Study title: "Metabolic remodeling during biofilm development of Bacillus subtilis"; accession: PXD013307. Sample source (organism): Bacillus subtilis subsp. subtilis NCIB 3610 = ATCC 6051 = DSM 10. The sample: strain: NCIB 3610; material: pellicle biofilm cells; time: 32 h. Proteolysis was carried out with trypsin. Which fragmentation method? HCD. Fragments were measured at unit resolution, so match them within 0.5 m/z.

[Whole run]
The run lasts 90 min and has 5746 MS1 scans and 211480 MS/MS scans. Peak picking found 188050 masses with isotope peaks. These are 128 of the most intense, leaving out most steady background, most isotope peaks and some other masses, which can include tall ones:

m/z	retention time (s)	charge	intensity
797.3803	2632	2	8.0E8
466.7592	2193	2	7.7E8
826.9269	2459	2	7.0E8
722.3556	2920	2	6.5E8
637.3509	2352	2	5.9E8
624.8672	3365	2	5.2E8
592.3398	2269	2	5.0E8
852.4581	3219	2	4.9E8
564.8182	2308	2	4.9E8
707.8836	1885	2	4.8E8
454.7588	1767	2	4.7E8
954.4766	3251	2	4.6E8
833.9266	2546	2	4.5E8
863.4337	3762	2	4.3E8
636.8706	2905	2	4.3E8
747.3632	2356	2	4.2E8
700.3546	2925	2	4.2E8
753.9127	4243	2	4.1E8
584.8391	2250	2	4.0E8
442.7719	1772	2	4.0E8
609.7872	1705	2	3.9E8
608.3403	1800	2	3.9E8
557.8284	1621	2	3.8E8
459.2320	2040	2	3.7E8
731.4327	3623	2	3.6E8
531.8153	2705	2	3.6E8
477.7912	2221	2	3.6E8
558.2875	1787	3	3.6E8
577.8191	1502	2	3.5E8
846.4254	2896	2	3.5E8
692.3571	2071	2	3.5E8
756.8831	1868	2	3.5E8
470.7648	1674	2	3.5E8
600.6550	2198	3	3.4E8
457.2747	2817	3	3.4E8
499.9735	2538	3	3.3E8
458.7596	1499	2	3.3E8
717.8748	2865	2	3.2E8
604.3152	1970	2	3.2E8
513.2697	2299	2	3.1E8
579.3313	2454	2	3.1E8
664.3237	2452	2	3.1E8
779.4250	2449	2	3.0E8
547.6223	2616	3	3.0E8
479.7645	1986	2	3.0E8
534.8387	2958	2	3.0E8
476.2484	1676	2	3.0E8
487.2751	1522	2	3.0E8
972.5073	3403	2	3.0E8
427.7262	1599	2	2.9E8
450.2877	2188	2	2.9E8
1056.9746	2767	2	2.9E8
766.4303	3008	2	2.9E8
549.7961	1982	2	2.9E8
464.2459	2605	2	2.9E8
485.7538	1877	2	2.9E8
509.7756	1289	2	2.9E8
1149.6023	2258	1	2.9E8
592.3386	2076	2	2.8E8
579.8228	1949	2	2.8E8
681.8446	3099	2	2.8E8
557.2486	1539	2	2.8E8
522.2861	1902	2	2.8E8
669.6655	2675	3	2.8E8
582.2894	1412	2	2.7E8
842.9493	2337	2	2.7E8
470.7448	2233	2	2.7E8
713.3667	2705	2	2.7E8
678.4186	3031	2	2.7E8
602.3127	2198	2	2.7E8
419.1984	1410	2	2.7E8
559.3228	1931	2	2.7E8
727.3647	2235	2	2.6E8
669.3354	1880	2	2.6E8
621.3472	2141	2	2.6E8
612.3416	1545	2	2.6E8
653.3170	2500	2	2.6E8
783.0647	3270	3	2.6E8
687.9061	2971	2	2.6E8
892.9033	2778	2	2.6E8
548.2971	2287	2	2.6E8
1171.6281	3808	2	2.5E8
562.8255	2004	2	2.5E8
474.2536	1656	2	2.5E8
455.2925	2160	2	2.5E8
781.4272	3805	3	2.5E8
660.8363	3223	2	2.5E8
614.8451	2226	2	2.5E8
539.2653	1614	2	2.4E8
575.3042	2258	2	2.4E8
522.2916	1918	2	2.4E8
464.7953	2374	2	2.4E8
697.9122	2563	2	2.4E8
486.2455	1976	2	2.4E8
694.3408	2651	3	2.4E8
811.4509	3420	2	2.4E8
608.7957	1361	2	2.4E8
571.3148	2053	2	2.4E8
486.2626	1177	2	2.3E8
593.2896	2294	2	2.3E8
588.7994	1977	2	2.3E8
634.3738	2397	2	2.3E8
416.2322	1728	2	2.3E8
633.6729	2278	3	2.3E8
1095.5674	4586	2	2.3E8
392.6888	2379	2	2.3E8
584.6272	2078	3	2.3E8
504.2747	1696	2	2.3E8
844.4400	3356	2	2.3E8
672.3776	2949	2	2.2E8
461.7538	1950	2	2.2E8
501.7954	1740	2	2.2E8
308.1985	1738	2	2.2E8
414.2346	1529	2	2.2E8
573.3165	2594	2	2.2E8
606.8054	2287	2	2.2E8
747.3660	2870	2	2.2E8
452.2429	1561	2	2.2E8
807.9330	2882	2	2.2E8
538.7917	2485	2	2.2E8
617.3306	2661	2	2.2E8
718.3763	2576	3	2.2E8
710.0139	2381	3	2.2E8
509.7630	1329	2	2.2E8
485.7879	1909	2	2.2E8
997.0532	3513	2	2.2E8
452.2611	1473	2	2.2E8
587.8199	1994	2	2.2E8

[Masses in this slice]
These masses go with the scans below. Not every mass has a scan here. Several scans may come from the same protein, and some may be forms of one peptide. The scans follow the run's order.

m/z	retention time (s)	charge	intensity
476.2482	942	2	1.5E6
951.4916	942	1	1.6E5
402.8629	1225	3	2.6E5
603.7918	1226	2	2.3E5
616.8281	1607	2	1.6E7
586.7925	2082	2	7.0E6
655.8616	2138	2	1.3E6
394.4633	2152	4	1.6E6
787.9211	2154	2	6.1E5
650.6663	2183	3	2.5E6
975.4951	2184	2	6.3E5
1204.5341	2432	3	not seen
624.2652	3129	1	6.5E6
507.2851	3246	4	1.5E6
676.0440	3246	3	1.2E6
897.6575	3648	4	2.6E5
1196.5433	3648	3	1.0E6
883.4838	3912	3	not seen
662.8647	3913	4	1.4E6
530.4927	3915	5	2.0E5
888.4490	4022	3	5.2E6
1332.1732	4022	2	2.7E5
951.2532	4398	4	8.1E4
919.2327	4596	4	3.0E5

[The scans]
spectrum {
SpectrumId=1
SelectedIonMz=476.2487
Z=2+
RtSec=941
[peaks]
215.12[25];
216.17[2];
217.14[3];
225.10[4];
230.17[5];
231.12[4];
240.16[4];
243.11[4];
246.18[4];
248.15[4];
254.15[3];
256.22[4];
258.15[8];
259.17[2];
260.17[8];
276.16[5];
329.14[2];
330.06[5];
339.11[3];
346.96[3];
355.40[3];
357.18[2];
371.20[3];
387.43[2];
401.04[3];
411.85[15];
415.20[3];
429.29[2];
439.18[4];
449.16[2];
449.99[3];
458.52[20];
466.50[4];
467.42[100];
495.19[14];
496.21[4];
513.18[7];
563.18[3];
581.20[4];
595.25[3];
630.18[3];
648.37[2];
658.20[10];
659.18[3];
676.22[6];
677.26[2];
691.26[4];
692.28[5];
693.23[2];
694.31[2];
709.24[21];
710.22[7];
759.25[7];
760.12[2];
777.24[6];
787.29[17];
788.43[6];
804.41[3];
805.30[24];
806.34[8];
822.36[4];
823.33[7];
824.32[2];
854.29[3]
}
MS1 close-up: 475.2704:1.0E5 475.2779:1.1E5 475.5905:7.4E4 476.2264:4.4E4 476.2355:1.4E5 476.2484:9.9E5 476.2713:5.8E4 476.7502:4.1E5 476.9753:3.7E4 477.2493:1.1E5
Rank 1: ELNRYEK
Confidence in the match: 0.99
Competing matches: -
From: Lon protease 1 (lon1, P37945)
What each peak is: a(2) 215.12, b(2)-H2O 225.10, b(2) 243.11, y(2)-H2O 258.15, y(2) 276.16, a(3) 329.14, b(3)-H2O 339.11, b(3) 357.18, y(6)^2 411.85, y(3) 439.18, p-H2O^2 467.42, b(4)-H2O 495.19, b(4) 513.18, y(4) 595.25, b(5)-H2O 658.20, b(5) 676.22, b(5)+i 677.26, y(5)-H2O 691.26, y(5)-NH3 692.28, y(5)-NH3+i 693.23, y(5) 709.24, y(5)+i 710.22, b(6)-H2O 787.29, b(6)-H2O+i 788.43, y(6)-H2O 804.41, b(6) 805.30, b(6)+i 806.34, y(6) 822.36

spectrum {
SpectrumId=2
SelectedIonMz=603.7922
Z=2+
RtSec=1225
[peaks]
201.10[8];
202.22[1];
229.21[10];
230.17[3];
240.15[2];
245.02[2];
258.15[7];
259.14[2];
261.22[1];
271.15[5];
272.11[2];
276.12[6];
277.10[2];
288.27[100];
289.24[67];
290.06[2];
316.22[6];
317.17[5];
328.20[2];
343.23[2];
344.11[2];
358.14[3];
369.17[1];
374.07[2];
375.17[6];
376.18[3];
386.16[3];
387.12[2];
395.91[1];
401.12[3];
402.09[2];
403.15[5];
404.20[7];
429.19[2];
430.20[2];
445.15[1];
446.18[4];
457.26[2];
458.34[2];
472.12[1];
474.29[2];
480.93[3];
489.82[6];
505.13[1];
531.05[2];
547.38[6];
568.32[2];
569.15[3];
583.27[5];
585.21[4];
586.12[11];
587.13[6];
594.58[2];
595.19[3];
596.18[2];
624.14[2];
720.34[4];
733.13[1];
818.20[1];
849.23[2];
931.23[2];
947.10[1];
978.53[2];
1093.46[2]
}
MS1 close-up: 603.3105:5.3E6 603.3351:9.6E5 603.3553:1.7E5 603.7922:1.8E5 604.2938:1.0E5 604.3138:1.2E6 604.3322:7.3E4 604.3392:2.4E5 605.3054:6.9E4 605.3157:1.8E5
Rank 1: LDEEHHGLEK
Confidence in the match: 0.99
Competing matches: -
From: Lon protease 1 (lon1, P37945)
What each peak is: a(2) 201.10, b(2) 229.21, y(2)-H2O 258.15, y(2) 276.12, b(3) 358.14, y(4)-NH3 429.19, y(4) 446.18, y(8)^2 489.82, y(9)^2 547.38, y(5) 583.27, y(6) 720.34, y(8) 978.53, y(9) 1093.46

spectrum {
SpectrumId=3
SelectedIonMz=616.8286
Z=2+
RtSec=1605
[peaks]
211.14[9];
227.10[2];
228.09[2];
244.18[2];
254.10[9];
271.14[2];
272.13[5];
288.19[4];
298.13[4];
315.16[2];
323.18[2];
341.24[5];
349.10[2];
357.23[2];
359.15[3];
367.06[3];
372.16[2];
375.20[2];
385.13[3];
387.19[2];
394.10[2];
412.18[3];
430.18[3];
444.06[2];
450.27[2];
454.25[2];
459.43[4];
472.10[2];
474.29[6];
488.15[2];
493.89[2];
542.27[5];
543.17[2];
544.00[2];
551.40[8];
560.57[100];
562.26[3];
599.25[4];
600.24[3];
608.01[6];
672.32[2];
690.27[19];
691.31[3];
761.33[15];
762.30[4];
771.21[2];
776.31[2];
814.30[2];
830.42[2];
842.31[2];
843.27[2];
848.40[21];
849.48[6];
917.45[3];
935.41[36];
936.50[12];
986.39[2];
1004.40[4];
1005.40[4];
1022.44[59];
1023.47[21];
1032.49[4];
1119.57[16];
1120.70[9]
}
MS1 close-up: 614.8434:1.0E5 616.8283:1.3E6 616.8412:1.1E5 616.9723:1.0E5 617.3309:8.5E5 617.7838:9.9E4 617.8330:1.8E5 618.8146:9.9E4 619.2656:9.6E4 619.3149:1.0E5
Rank 1: IPSSSAESSVIR
Confidence in the match: 0.99
Competing matches: -
From: Lon protease 1 (lon1, P37945)
What each peak is: b(2) 211.14, y(2)-NH3 271.14, y(2) 288.19, b(3) 298.13, a(4) 357.23, b(4)-H2O 367.06, b(4) 385.13, y(3) 387.19, b(5)-H2O 454.25, y(4) 474.29, y(11)-H2O^2 551.40, y(11)^2 560.57, y(6) 690.27, y(6)+i 691.31, y(7) 761.33, y(7)+i 762.30, y(8)-H2O 830.42, y(8) 848.40, y(8)+i 849.48, y(9) 935.41, y(9)+i 936.50, y(10)-H2O 1004.40, y(10) 1022.44, y(10)+i 1023.47, y(11) 1119.57, y(11)+i 1120.70

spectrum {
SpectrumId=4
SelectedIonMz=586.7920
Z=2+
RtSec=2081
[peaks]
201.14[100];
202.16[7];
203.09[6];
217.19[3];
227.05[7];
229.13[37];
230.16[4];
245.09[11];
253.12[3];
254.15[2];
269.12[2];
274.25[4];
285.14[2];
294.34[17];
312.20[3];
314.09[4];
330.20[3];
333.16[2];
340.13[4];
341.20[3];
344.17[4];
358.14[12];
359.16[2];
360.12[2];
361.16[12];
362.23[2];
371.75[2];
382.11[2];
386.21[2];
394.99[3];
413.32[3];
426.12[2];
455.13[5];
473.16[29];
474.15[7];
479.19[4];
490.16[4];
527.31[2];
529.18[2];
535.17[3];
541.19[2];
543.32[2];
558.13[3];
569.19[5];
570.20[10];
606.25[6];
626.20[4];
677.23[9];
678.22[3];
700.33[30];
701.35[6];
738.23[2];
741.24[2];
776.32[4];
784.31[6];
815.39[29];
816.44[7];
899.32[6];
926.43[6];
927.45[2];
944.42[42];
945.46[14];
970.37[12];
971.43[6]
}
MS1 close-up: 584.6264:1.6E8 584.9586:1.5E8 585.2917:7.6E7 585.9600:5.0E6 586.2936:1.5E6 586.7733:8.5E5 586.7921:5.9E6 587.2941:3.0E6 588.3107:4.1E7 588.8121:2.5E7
Rank 1: DIEDIPESVR
Confidence in the match: 0.99
Competing matches: -
From: Lon protease 1 (lon1, P37945)
What each peak is: a(2) 201.14, b(2) 229.13, y(2) 274.25, y(5)^2 294.34, a(3) 330.20, b(3)-H2O 340.13, y(3)-NH3 344.17, b(3) 358.14, b(3)+i 359.16, y(3) 361.16, y(3)+i 362.23, b(4)-H2O 455.13, b(4) 473.16, b(4)+i 474.15, y(4) 490.16, y(5)-NH3 570.20, y(6) 700.33, y(6)+i 701.35, a(7) 784.31, y(7) 815.39, y(7)+i 816.44, b(8) 899.32, y(8)-H2O 926.43, y(8) 944.42, y(8)+i 945.46, a(9) 970.37

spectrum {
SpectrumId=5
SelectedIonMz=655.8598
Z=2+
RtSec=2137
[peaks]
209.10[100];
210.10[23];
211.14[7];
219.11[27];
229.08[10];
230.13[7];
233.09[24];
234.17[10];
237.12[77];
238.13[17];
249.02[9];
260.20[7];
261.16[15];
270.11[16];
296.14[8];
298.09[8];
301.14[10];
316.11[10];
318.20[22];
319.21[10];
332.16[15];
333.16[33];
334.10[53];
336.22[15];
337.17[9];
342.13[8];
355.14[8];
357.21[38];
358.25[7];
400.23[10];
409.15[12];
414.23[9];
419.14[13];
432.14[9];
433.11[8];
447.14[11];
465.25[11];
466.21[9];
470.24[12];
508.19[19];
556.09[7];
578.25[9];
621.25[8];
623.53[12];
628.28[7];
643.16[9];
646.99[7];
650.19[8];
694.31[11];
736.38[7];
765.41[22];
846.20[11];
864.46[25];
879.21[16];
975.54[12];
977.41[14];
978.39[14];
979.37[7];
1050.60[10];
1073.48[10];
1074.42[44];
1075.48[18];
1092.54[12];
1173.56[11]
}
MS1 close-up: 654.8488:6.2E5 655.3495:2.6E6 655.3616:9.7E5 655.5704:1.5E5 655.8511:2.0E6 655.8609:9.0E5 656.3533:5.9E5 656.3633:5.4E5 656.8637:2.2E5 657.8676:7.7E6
Rank 1: M[Oxidation]ADIVASHLPLK
Confidence in the match: 0.99
Competing matches: -
From: Lon protease 1 (lon1, P37945)
What each peak is: b(2) 219.11, y(2) 260.20, b(3)-H2O 316.11, b(3) 334.10, y(3) 357.21, y(3)+i 358.25, a(4) 419.14, b(4) 447.14, y(4) 470.24, p-H2O^2 646.99, y(6) 694.31, y(7) 765.41, y(8) 864.46, y(10) 1092.54

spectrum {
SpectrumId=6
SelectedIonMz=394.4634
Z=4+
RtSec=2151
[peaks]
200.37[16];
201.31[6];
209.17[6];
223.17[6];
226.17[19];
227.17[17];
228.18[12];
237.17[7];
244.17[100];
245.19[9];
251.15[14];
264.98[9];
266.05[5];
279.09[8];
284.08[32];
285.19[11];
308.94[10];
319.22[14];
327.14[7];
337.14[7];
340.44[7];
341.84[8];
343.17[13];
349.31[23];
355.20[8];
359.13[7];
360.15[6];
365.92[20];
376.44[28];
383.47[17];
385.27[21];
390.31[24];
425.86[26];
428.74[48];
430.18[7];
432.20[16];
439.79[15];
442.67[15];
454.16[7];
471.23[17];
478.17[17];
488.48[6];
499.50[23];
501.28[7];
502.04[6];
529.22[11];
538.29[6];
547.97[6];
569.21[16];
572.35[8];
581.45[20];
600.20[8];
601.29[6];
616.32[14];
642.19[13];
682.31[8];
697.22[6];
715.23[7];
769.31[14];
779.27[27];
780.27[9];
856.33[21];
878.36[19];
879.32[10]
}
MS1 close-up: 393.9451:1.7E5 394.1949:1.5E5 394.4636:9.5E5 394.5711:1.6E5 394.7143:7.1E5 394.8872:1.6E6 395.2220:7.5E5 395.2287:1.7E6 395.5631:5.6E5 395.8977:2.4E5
Rank 1: YDIHIHVPEGAVPK
Confidence in the match: 0.99
Competing matches: -
From: Lon protease 1 (lon1, P37945)
What each peak is: y(2)-H2O 226.17, y(2) 244.17, b(4)^2 264.98, b(2) 279.09, y(3) 343.17, y(7)^2 349.31, b(7)^2 439.79, y(5)-NH3 454.16, y(5) 471.23, b(8)^2 488.48, b(4) 529.22, b(10)^2 581.45, y(6) 600.20, b(5) 642.19, y(7) 697.22, b(6) 779.27, b(6)+i 780.27, b(7) 878.36, b(7)+i 879.32

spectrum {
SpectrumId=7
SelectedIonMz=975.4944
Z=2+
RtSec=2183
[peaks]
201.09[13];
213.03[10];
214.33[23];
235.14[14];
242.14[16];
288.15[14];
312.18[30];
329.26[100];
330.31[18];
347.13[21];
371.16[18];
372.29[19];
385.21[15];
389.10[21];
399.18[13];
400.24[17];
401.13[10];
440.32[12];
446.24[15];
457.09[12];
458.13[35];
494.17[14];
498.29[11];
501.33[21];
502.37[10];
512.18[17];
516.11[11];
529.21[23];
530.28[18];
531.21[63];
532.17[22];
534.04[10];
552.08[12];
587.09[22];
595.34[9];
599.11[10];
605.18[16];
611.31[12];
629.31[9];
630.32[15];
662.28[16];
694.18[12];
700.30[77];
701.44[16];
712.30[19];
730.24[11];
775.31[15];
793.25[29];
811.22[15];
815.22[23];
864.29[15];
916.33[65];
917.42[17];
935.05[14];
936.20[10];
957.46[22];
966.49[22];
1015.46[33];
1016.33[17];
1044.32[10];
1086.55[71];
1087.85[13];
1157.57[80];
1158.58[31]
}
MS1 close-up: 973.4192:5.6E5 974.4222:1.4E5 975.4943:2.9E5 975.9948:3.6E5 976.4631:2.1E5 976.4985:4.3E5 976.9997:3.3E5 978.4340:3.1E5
Rank 1: KISAETYAAVTDIEEPGR
Confidence in the match: 0.99
Competing matches: -
From: Lon protease 1 (lon1, P37945)
What each peak is: b(2) 242.14, b(3)-NH3 or y(3)-NH3 312.18, y(3) or b(3) 329.26, a(4) 372.29, b(4) 400.24, y(4) 458.13, a(5) 501.33, b(5)-NH3 512.18, b(5) 529.21, y(5) 587.09, b(6) 630.32, y(6) 700.30, y(6)+i 701.44, b(7)-H2O 775.31, b(7) 793.25, y(7) 815.22, b(8) 864.29, y(8) 916.33, p-H2O^2 966.49, y(9) 1015.46, y(9)+i 1016.33, y(10) 1086.55, y(11) 1157.57, y(11)+i 1158.58

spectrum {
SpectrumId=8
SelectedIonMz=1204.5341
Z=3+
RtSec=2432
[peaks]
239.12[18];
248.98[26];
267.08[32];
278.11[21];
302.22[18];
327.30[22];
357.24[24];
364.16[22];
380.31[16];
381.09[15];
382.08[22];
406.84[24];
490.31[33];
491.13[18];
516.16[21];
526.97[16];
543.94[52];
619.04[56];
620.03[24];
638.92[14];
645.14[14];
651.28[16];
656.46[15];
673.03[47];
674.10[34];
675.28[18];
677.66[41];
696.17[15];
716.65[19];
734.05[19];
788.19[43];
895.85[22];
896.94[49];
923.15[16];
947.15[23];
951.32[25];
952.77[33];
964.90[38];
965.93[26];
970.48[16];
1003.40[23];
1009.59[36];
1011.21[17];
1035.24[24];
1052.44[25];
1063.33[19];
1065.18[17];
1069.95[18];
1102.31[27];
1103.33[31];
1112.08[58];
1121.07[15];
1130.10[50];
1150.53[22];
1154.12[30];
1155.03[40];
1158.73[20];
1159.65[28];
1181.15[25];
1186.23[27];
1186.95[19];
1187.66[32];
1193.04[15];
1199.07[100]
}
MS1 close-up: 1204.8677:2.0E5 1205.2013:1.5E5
Rank 1: YNEHEDYTSVDIQLIHEDDSKDTEDEALMR with an M+1 precursor
Confidence in the match: 0.90
Competing matches: YNEHEDYTSVDIQ[Deamidated]LIHEDDSKDTEDEALMR (confidence 0.05)
Deamidation and a 13C precursor both add about 1 Da.
From: Lon protease 1 (lon1, P37945)
What each peak is (top candidate): b(2) 278.11, y(4) 490.31, a(4) 516.16, b(8)^2 or b(4)-NH3 526.97, b(4) 543.94, y(5) 619.04, y(5)+i 620.03, a(5) 645.14, b(5) or y(17)^3 673.03, b(11)^2 677.66, b(12)^2 or y(6) 734.05, b(6) 788.19, y(15)^2 895.85, b(7) 951.32, y(16)^2 952.77, b(16)-H2O^2 970.48, b(8) 1052.44, y(28)^3 1112.08, y(20)^2 1186.95

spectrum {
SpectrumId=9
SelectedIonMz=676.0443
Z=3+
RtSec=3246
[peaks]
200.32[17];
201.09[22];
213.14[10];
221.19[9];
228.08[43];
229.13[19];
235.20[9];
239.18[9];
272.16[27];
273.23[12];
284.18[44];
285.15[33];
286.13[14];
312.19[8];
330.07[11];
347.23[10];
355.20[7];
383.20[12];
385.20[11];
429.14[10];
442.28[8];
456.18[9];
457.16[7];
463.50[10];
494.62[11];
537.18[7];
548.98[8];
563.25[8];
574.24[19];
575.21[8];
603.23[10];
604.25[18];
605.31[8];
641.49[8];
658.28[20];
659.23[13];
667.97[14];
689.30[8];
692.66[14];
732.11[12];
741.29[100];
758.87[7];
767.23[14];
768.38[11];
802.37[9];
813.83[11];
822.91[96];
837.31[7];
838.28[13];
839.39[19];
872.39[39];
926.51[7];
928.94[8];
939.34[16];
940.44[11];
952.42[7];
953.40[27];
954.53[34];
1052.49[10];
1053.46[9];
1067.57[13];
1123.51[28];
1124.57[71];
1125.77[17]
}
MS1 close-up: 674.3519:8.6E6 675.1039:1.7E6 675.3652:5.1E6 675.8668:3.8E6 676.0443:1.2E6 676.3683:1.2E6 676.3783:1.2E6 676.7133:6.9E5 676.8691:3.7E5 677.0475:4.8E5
Rank 1: GLLVYPTMVLHLDVGRDK
Confidence in the match: 0.99
Competing matches: -
From: Lon protease 1 (lon1, P37945)
What each peak is: b(3) 284.18, a(4) 355.20, b(4) 383.20, y(5) 574.24, y(5)+i 575.21, y(6) 689.30, y(12)^2 692.66, y(13)^2 741.29, y(7) 802.37, y(14)^2 822.91, y(15)^2 872.39, y(16)^2 928.94, y(8) 939.34, y(9) 1052.49

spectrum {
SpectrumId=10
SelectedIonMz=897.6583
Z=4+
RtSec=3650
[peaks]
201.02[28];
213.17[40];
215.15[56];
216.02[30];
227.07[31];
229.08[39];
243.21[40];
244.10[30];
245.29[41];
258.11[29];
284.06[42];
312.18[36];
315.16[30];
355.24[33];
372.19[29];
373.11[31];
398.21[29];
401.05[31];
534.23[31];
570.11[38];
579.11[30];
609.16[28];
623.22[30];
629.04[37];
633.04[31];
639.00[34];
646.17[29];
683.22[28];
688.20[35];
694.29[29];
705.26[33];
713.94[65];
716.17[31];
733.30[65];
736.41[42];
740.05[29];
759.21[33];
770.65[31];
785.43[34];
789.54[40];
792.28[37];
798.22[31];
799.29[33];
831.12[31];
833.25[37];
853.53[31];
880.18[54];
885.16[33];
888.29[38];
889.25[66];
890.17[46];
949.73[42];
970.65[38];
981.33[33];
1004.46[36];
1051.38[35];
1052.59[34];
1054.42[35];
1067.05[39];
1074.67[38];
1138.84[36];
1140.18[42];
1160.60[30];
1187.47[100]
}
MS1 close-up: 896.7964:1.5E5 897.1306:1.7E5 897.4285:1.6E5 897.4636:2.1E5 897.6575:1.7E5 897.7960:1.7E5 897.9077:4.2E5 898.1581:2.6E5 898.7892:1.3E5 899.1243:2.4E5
Rank 1: GDPSSAMLEVLDPEQNSSFSDHYIEETFDLSK
Confidence in the match: 0.90
Competing matches: -
From: Lon protease 1 (lon1, P37945)
What each peak is: b(6)^2 258.11, y(5) 609.16, b(7) 646.17, b(8) 759.21, b(9) 888.29, y(19)^2 1138.84

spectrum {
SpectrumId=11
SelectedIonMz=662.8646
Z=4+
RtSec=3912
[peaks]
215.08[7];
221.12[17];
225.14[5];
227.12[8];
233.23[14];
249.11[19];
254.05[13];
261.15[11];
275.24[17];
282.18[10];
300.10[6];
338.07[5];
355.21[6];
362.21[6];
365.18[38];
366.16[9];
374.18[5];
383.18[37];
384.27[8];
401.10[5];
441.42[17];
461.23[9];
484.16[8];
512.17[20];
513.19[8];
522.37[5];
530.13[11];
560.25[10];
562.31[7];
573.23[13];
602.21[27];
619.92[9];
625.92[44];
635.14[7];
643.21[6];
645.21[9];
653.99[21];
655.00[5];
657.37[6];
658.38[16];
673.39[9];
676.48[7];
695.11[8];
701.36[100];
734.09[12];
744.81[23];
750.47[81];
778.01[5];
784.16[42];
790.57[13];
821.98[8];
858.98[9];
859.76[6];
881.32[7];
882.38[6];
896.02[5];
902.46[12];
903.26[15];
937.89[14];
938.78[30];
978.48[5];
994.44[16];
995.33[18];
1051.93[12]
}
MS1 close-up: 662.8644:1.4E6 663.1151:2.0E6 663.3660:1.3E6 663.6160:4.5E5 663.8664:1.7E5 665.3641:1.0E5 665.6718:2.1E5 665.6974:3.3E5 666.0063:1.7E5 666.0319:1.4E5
Rank 1: EGLTFILASHLDEVLEHALVGEKK
Confidence in the match: 0.99
Competing matches: -
From: Lon protease 1 (lon1, P37945)
What each peak is: y(2) 275.24, b(3)-H2O 282.18, b(3) 300.10, b(4)-H2O 383.18, b(4)-H2O+i 384.27, b(4) 401.10, y(8)^2 441.42, y(4) 461.23, y(5) 560.25, y(10)^2 562.31, y(15)^3 573.23, y(16)^3 602.21, y(17)^3 625.92, p-H2O^4 658.38, y(6) 673.39, y(12)^2 676.48, y(19)^3 701.36, y(13)^2 734.09, y(20)^3 750.47, y(21)^3 784.16, y(14)^2 790.57, y(15)^2 858.98, y(16)^2 902.46, y(17)^2 937.89, y(18)^2 994.44

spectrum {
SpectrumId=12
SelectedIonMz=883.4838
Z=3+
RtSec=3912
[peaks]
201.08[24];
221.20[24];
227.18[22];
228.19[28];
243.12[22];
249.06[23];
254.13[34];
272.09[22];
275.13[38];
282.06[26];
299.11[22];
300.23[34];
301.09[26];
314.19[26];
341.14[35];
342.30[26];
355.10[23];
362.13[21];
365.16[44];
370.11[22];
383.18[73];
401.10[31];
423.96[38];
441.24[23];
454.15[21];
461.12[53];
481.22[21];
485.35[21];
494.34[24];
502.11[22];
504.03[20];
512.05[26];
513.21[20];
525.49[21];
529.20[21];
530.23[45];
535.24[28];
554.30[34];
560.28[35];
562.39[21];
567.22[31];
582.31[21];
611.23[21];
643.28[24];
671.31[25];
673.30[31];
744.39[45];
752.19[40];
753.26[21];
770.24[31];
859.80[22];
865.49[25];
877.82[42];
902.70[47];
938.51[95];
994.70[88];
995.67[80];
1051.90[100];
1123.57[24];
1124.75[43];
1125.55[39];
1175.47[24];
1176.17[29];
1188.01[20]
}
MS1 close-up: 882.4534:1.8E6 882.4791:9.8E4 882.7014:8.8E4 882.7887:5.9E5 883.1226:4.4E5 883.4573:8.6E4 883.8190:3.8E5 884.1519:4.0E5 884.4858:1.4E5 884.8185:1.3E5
Same neutral mass as scan 11, at another charge and at about the same time. Recurring here: scan 11's y(2), y(4), y(5), y(6), y(8)^2, y(10)^2, y(16)^2 and y(18)^2.
Rank 1: EGLTFILASHLDEVLEHALVGEKK
Confidence in the match: 0.99
Competing matches: -
From: Lon protease 1 (lon1, P37945)
What each peak is: a(3) 272.09, y(2) 275.13, b(3)-H2O 282.06, b(3) 300.23, b(4)-H2O 383.18, b(4) 401.10, y(8)^2 441.24, y(4) 461.12, b(5)-H2O 530.23, b(10)^2 535.24, y(5) 560.28, y(10)^2 562.39, b(6)-H2O 643.28, y(6) 673.30, y(7) 744.39, y(16)^2 902.70, y(18)^2 994.70, y(10) 1123.57, y(20)^2 1124.75, y(21)^2 1175.47, b(22)^2 1188.01

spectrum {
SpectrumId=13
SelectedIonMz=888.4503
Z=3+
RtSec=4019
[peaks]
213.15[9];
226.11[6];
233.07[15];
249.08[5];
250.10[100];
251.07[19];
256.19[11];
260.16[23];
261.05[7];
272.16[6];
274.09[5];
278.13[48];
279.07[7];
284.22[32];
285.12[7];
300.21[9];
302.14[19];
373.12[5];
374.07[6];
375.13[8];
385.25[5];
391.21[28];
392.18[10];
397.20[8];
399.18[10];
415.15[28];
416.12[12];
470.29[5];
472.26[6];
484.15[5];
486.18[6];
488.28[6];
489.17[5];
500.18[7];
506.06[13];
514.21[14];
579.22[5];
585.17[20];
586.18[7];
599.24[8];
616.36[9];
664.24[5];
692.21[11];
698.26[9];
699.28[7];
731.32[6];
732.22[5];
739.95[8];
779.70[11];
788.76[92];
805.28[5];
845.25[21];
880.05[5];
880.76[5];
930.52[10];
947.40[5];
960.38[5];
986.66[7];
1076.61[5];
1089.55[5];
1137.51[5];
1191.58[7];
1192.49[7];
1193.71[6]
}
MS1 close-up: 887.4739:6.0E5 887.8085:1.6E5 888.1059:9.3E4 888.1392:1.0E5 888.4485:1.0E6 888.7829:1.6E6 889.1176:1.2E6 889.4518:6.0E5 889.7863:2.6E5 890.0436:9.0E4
Rank 1: NYIDWLVALPWTDETDDKLDLK
Confidence in the match: 0.99
Competing matches: -
From: Lon protease 1 (lon1, P37945)
What each peak is: a(2) 250.10, y(2) 260.16, b(2) 278.13, b(3)-H2O 373.12, b(3)-NH3 374.07, y(3) 375.13, b(3) 391.21, b(3)+i 392.18, y(4)-H2O 470.29, y(4) 488.28, b(4) 506.06, y(5) 616.36, a(5) 664.24, b(5) 692.21, y(12)^2 739.95, y(13)^2 788.76, b(6) 805.28, y(14)^2 845.25, y(8) 947.40, y(17)^2 986.66, y(9) 1076.61, y(10) 1191.58

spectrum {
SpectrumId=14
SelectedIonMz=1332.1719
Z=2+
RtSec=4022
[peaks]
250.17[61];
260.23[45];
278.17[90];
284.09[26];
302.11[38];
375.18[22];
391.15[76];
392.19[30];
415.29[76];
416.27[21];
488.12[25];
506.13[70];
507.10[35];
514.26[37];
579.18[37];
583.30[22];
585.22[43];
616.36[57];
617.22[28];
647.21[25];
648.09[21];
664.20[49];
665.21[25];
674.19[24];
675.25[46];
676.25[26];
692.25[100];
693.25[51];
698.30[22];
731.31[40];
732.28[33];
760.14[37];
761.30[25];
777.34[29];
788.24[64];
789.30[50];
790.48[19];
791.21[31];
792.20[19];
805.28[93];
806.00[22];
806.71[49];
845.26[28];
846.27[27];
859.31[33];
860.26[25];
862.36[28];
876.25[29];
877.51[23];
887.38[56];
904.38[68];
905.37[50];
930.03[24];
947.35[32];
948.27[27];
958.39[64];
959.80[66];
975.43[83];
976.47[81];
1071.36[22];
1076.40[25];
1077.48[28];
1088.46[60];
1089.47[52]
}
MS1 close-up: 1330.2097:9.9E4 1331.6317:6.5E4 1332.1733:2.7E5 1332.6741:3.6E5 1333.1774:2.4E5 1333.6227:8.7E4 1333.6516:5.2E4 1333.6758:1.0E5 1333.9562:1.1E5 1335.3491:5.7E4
The same neutral mass as scan 13, at another charge and at about the same time. The peaks in common include that scan's b(4), b(5), b(6), y(2), y(3), y(5), y(8) and y(9).
Rank 1: NYIDWLVALPWTDETDDKLDLK
Confidence in the match: 0.99
Competing matches: -
From: Lon protease 1 (lon1, P37945)
What each peak is: a(2) 250.17, y(2) 260.23, b(2) 278.17, y(3) 375.18, b(3) 391.15, b(4)-H2O 488.12, b(4) 506.13, y(5) 616.36, y(5)+i 617.22, b(5)-H2O 674.19, b(5)-NH3 675.25, b(5)-NH3+i 676.25, b(5) 692.25, b(5)+i 693.25, y(6) 731.31, a(6) 777.34, y(13)^2 or b(6)-NH3 788.24, b(6) 805.28, b(7)-NH3 887.38, b(7) 904.38, b(7)+i 905.37, y(16)^2 930.03, y(8) 947.35, b(8)-NH3 958.39, b(8) 975.43, y(9) 1076.40, b(9) 1088.46, b(9)+i 1089.47

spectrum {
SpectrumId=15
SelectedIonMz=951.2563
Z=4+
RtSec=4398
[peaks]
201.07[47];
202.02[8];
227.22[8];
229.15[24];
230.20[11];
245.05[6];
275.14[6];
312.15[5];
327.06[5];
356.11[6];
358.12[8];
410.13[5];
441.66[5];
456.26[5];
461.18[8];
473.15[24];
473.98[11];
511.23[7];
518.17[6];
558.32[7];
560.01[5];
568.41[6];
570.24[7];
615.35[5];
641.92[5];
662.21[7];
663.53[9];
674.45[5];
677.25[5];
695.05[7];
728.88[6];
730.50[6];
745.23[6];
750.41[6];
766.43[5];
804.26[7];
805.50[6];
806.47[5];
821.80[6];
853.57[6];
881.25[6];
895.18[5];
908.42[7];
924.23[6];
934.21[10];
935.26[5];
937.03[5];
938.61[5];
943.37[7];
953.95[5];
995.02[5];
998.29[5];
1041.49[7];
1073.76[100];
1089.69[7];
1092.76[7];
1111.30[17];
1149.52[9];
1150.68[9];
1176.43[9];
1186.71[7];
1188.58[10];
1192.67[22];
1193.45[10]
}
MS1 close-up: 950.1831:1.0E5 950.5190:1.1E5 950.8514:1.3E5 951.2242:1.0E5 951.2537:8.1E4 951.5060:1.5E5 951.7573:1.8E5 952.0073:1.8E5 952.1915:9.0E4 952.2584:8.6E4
Compared with scan 4, this peptide measures about 2629.43 Da heavier. Shared peaks include that scan's b(2), b(3) and b(4).
Rank 1: DIEDIPESVREGLTFILASHLDEVLEHALVGEKK
Confidence in the match: 0.90
Competing matches: -
From: Lon protease 1 (lon1, P37945)
What each peak is: a(2) 201.07, b(2) 229.15, y(2) 275.14, b(3) 358.12, y(4) 461.18, b(4) 473.15, b(4)+i 473.98, y(18)^3 663.53, b(9) 998.29

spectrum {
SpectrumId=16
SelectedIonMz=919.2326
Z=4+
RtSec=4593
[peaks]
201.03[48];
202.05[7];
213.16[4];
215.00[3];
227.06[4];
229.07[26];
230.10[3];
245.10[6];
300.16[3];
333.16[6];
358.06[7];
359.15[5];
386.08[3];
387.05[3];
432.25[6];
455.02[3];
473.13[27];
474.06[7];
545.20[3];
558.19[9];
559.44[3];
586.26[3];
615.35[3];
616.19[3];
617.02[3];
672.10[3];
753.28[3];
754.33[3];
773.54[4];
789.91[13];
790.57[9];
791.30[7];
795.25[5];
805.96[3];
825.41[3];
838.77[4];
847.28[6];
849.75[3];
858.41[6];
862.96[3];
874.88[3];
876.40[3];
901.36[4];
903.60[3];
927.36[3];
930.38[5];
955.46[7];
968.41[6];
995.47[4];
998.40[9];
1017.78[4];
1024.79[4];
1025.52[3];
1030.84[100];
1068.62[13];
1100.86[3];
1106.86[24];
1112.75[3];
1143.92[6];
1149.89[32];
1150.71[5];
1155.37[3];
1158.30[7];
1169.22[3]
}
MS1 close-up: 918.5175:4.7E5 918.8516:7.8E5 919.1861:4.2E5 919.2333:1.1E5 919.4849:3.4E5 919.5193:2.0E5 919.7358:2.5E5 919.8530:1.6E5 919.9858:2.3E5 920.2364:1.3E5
Relative to scan 15, this peptide measures about 128.09 Da lighter. Recurring here: that scan's b(2), b(3), b(4) and b(9). Shifted by that mass: scan 15's y(4) to 333.16 (y(3) here).
Rank 1: DIEDIPESVREGLTFILASHLDEVLEHALVGEK
Confidence in the match: 0.90
Competing matches: -
From: Lon protease 1 (lon1, P37945)
What each peak is: a(2) 201.03, b(2) 229.07, y(3) 333.16, b(3) 358.06, y(4) 432.25, b(4) 473.13, b(4)+i 474.06, y(5) 545.20, a(5) 558.19, b(5) 586.26, y(9) 995.47, b(9) 998.40

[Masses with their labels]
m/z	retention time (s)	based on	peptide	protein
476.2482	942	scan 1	ELNRYEK	lon1
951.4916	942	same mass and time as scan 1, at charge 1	ELNRYEK	lon1
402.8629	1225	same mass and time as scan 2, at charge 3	LDEEHHGLEK	lon1
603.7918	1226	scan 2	LDEEHHGLEK	lon1
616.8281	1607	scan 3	IPSSSAESSVIR	lon1
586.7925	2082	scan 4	DIEDIPESVR	lon1
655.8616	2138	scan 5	M[Oxidation]ADIVASHLPLK	lon1
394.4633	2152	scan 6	YDIHIHVPEGAVPK	lon1
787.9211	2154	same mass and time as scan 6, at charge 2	YDIHIHVPEGAVPK	lon1
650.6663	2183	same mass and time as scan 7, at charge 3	KISAETYAAVTDIEEPGR	lon1
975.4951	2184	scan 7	KISAETYAAVTDIEEPGR	lon1
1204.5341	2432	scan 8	YNEHEDYTSVDIQLIHEDDSKDTEDEALMR with an M+1 precursor	lon1
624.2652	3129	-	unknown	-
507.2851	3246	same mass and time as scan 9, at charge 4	GLLVYPTMVLHLDVGRDK	lon1
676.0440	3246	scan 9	GLLVYPTMVLHLDVGRDK	lon1
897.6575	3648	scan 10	GDPSSAMLEVLDPEQNSSFSDHYIEETFDLSK	lon1
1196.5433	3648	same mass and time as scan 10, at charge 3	GDPSSAMLEVLDPEQNSSFSDHYIEETFDLSK	lon1
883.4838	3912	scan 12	EGLTFILASHLDEVLEHALVGEKK	lon1
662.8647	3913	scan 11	EGLTFILASHLDEVLEHALVGEKK	lon1
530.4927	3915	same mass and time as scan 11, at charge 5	EGLTFILASHLDEVLEHALVGEKK	lon1
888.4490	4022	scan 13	NYIDWLVALPWTDETDDKLDLK	lon1
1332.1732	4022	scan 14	NYIDWLVALPWTDETDDKLDLK	lon1
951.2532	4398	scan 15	DIEDIPESVREGLTFILASHLDEVLEHALVGEKK	lon1
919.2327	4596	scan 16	DIEDIPESVREGLTFILASHLDEVLEHALVGEK	lon1

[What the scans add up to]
- Scans 1, 2, 3, 4, 5, 6, 7, 8, 9, 10, 11, 12, 13, 14, 15 and 16: 14 peptides of Lon protease 1 (lon1, P37945). These scans cover residues 16-33, 101-130, 145-174, 272-312, 318-327, 432-463, 660-673 and 741-774 of its 774 residues.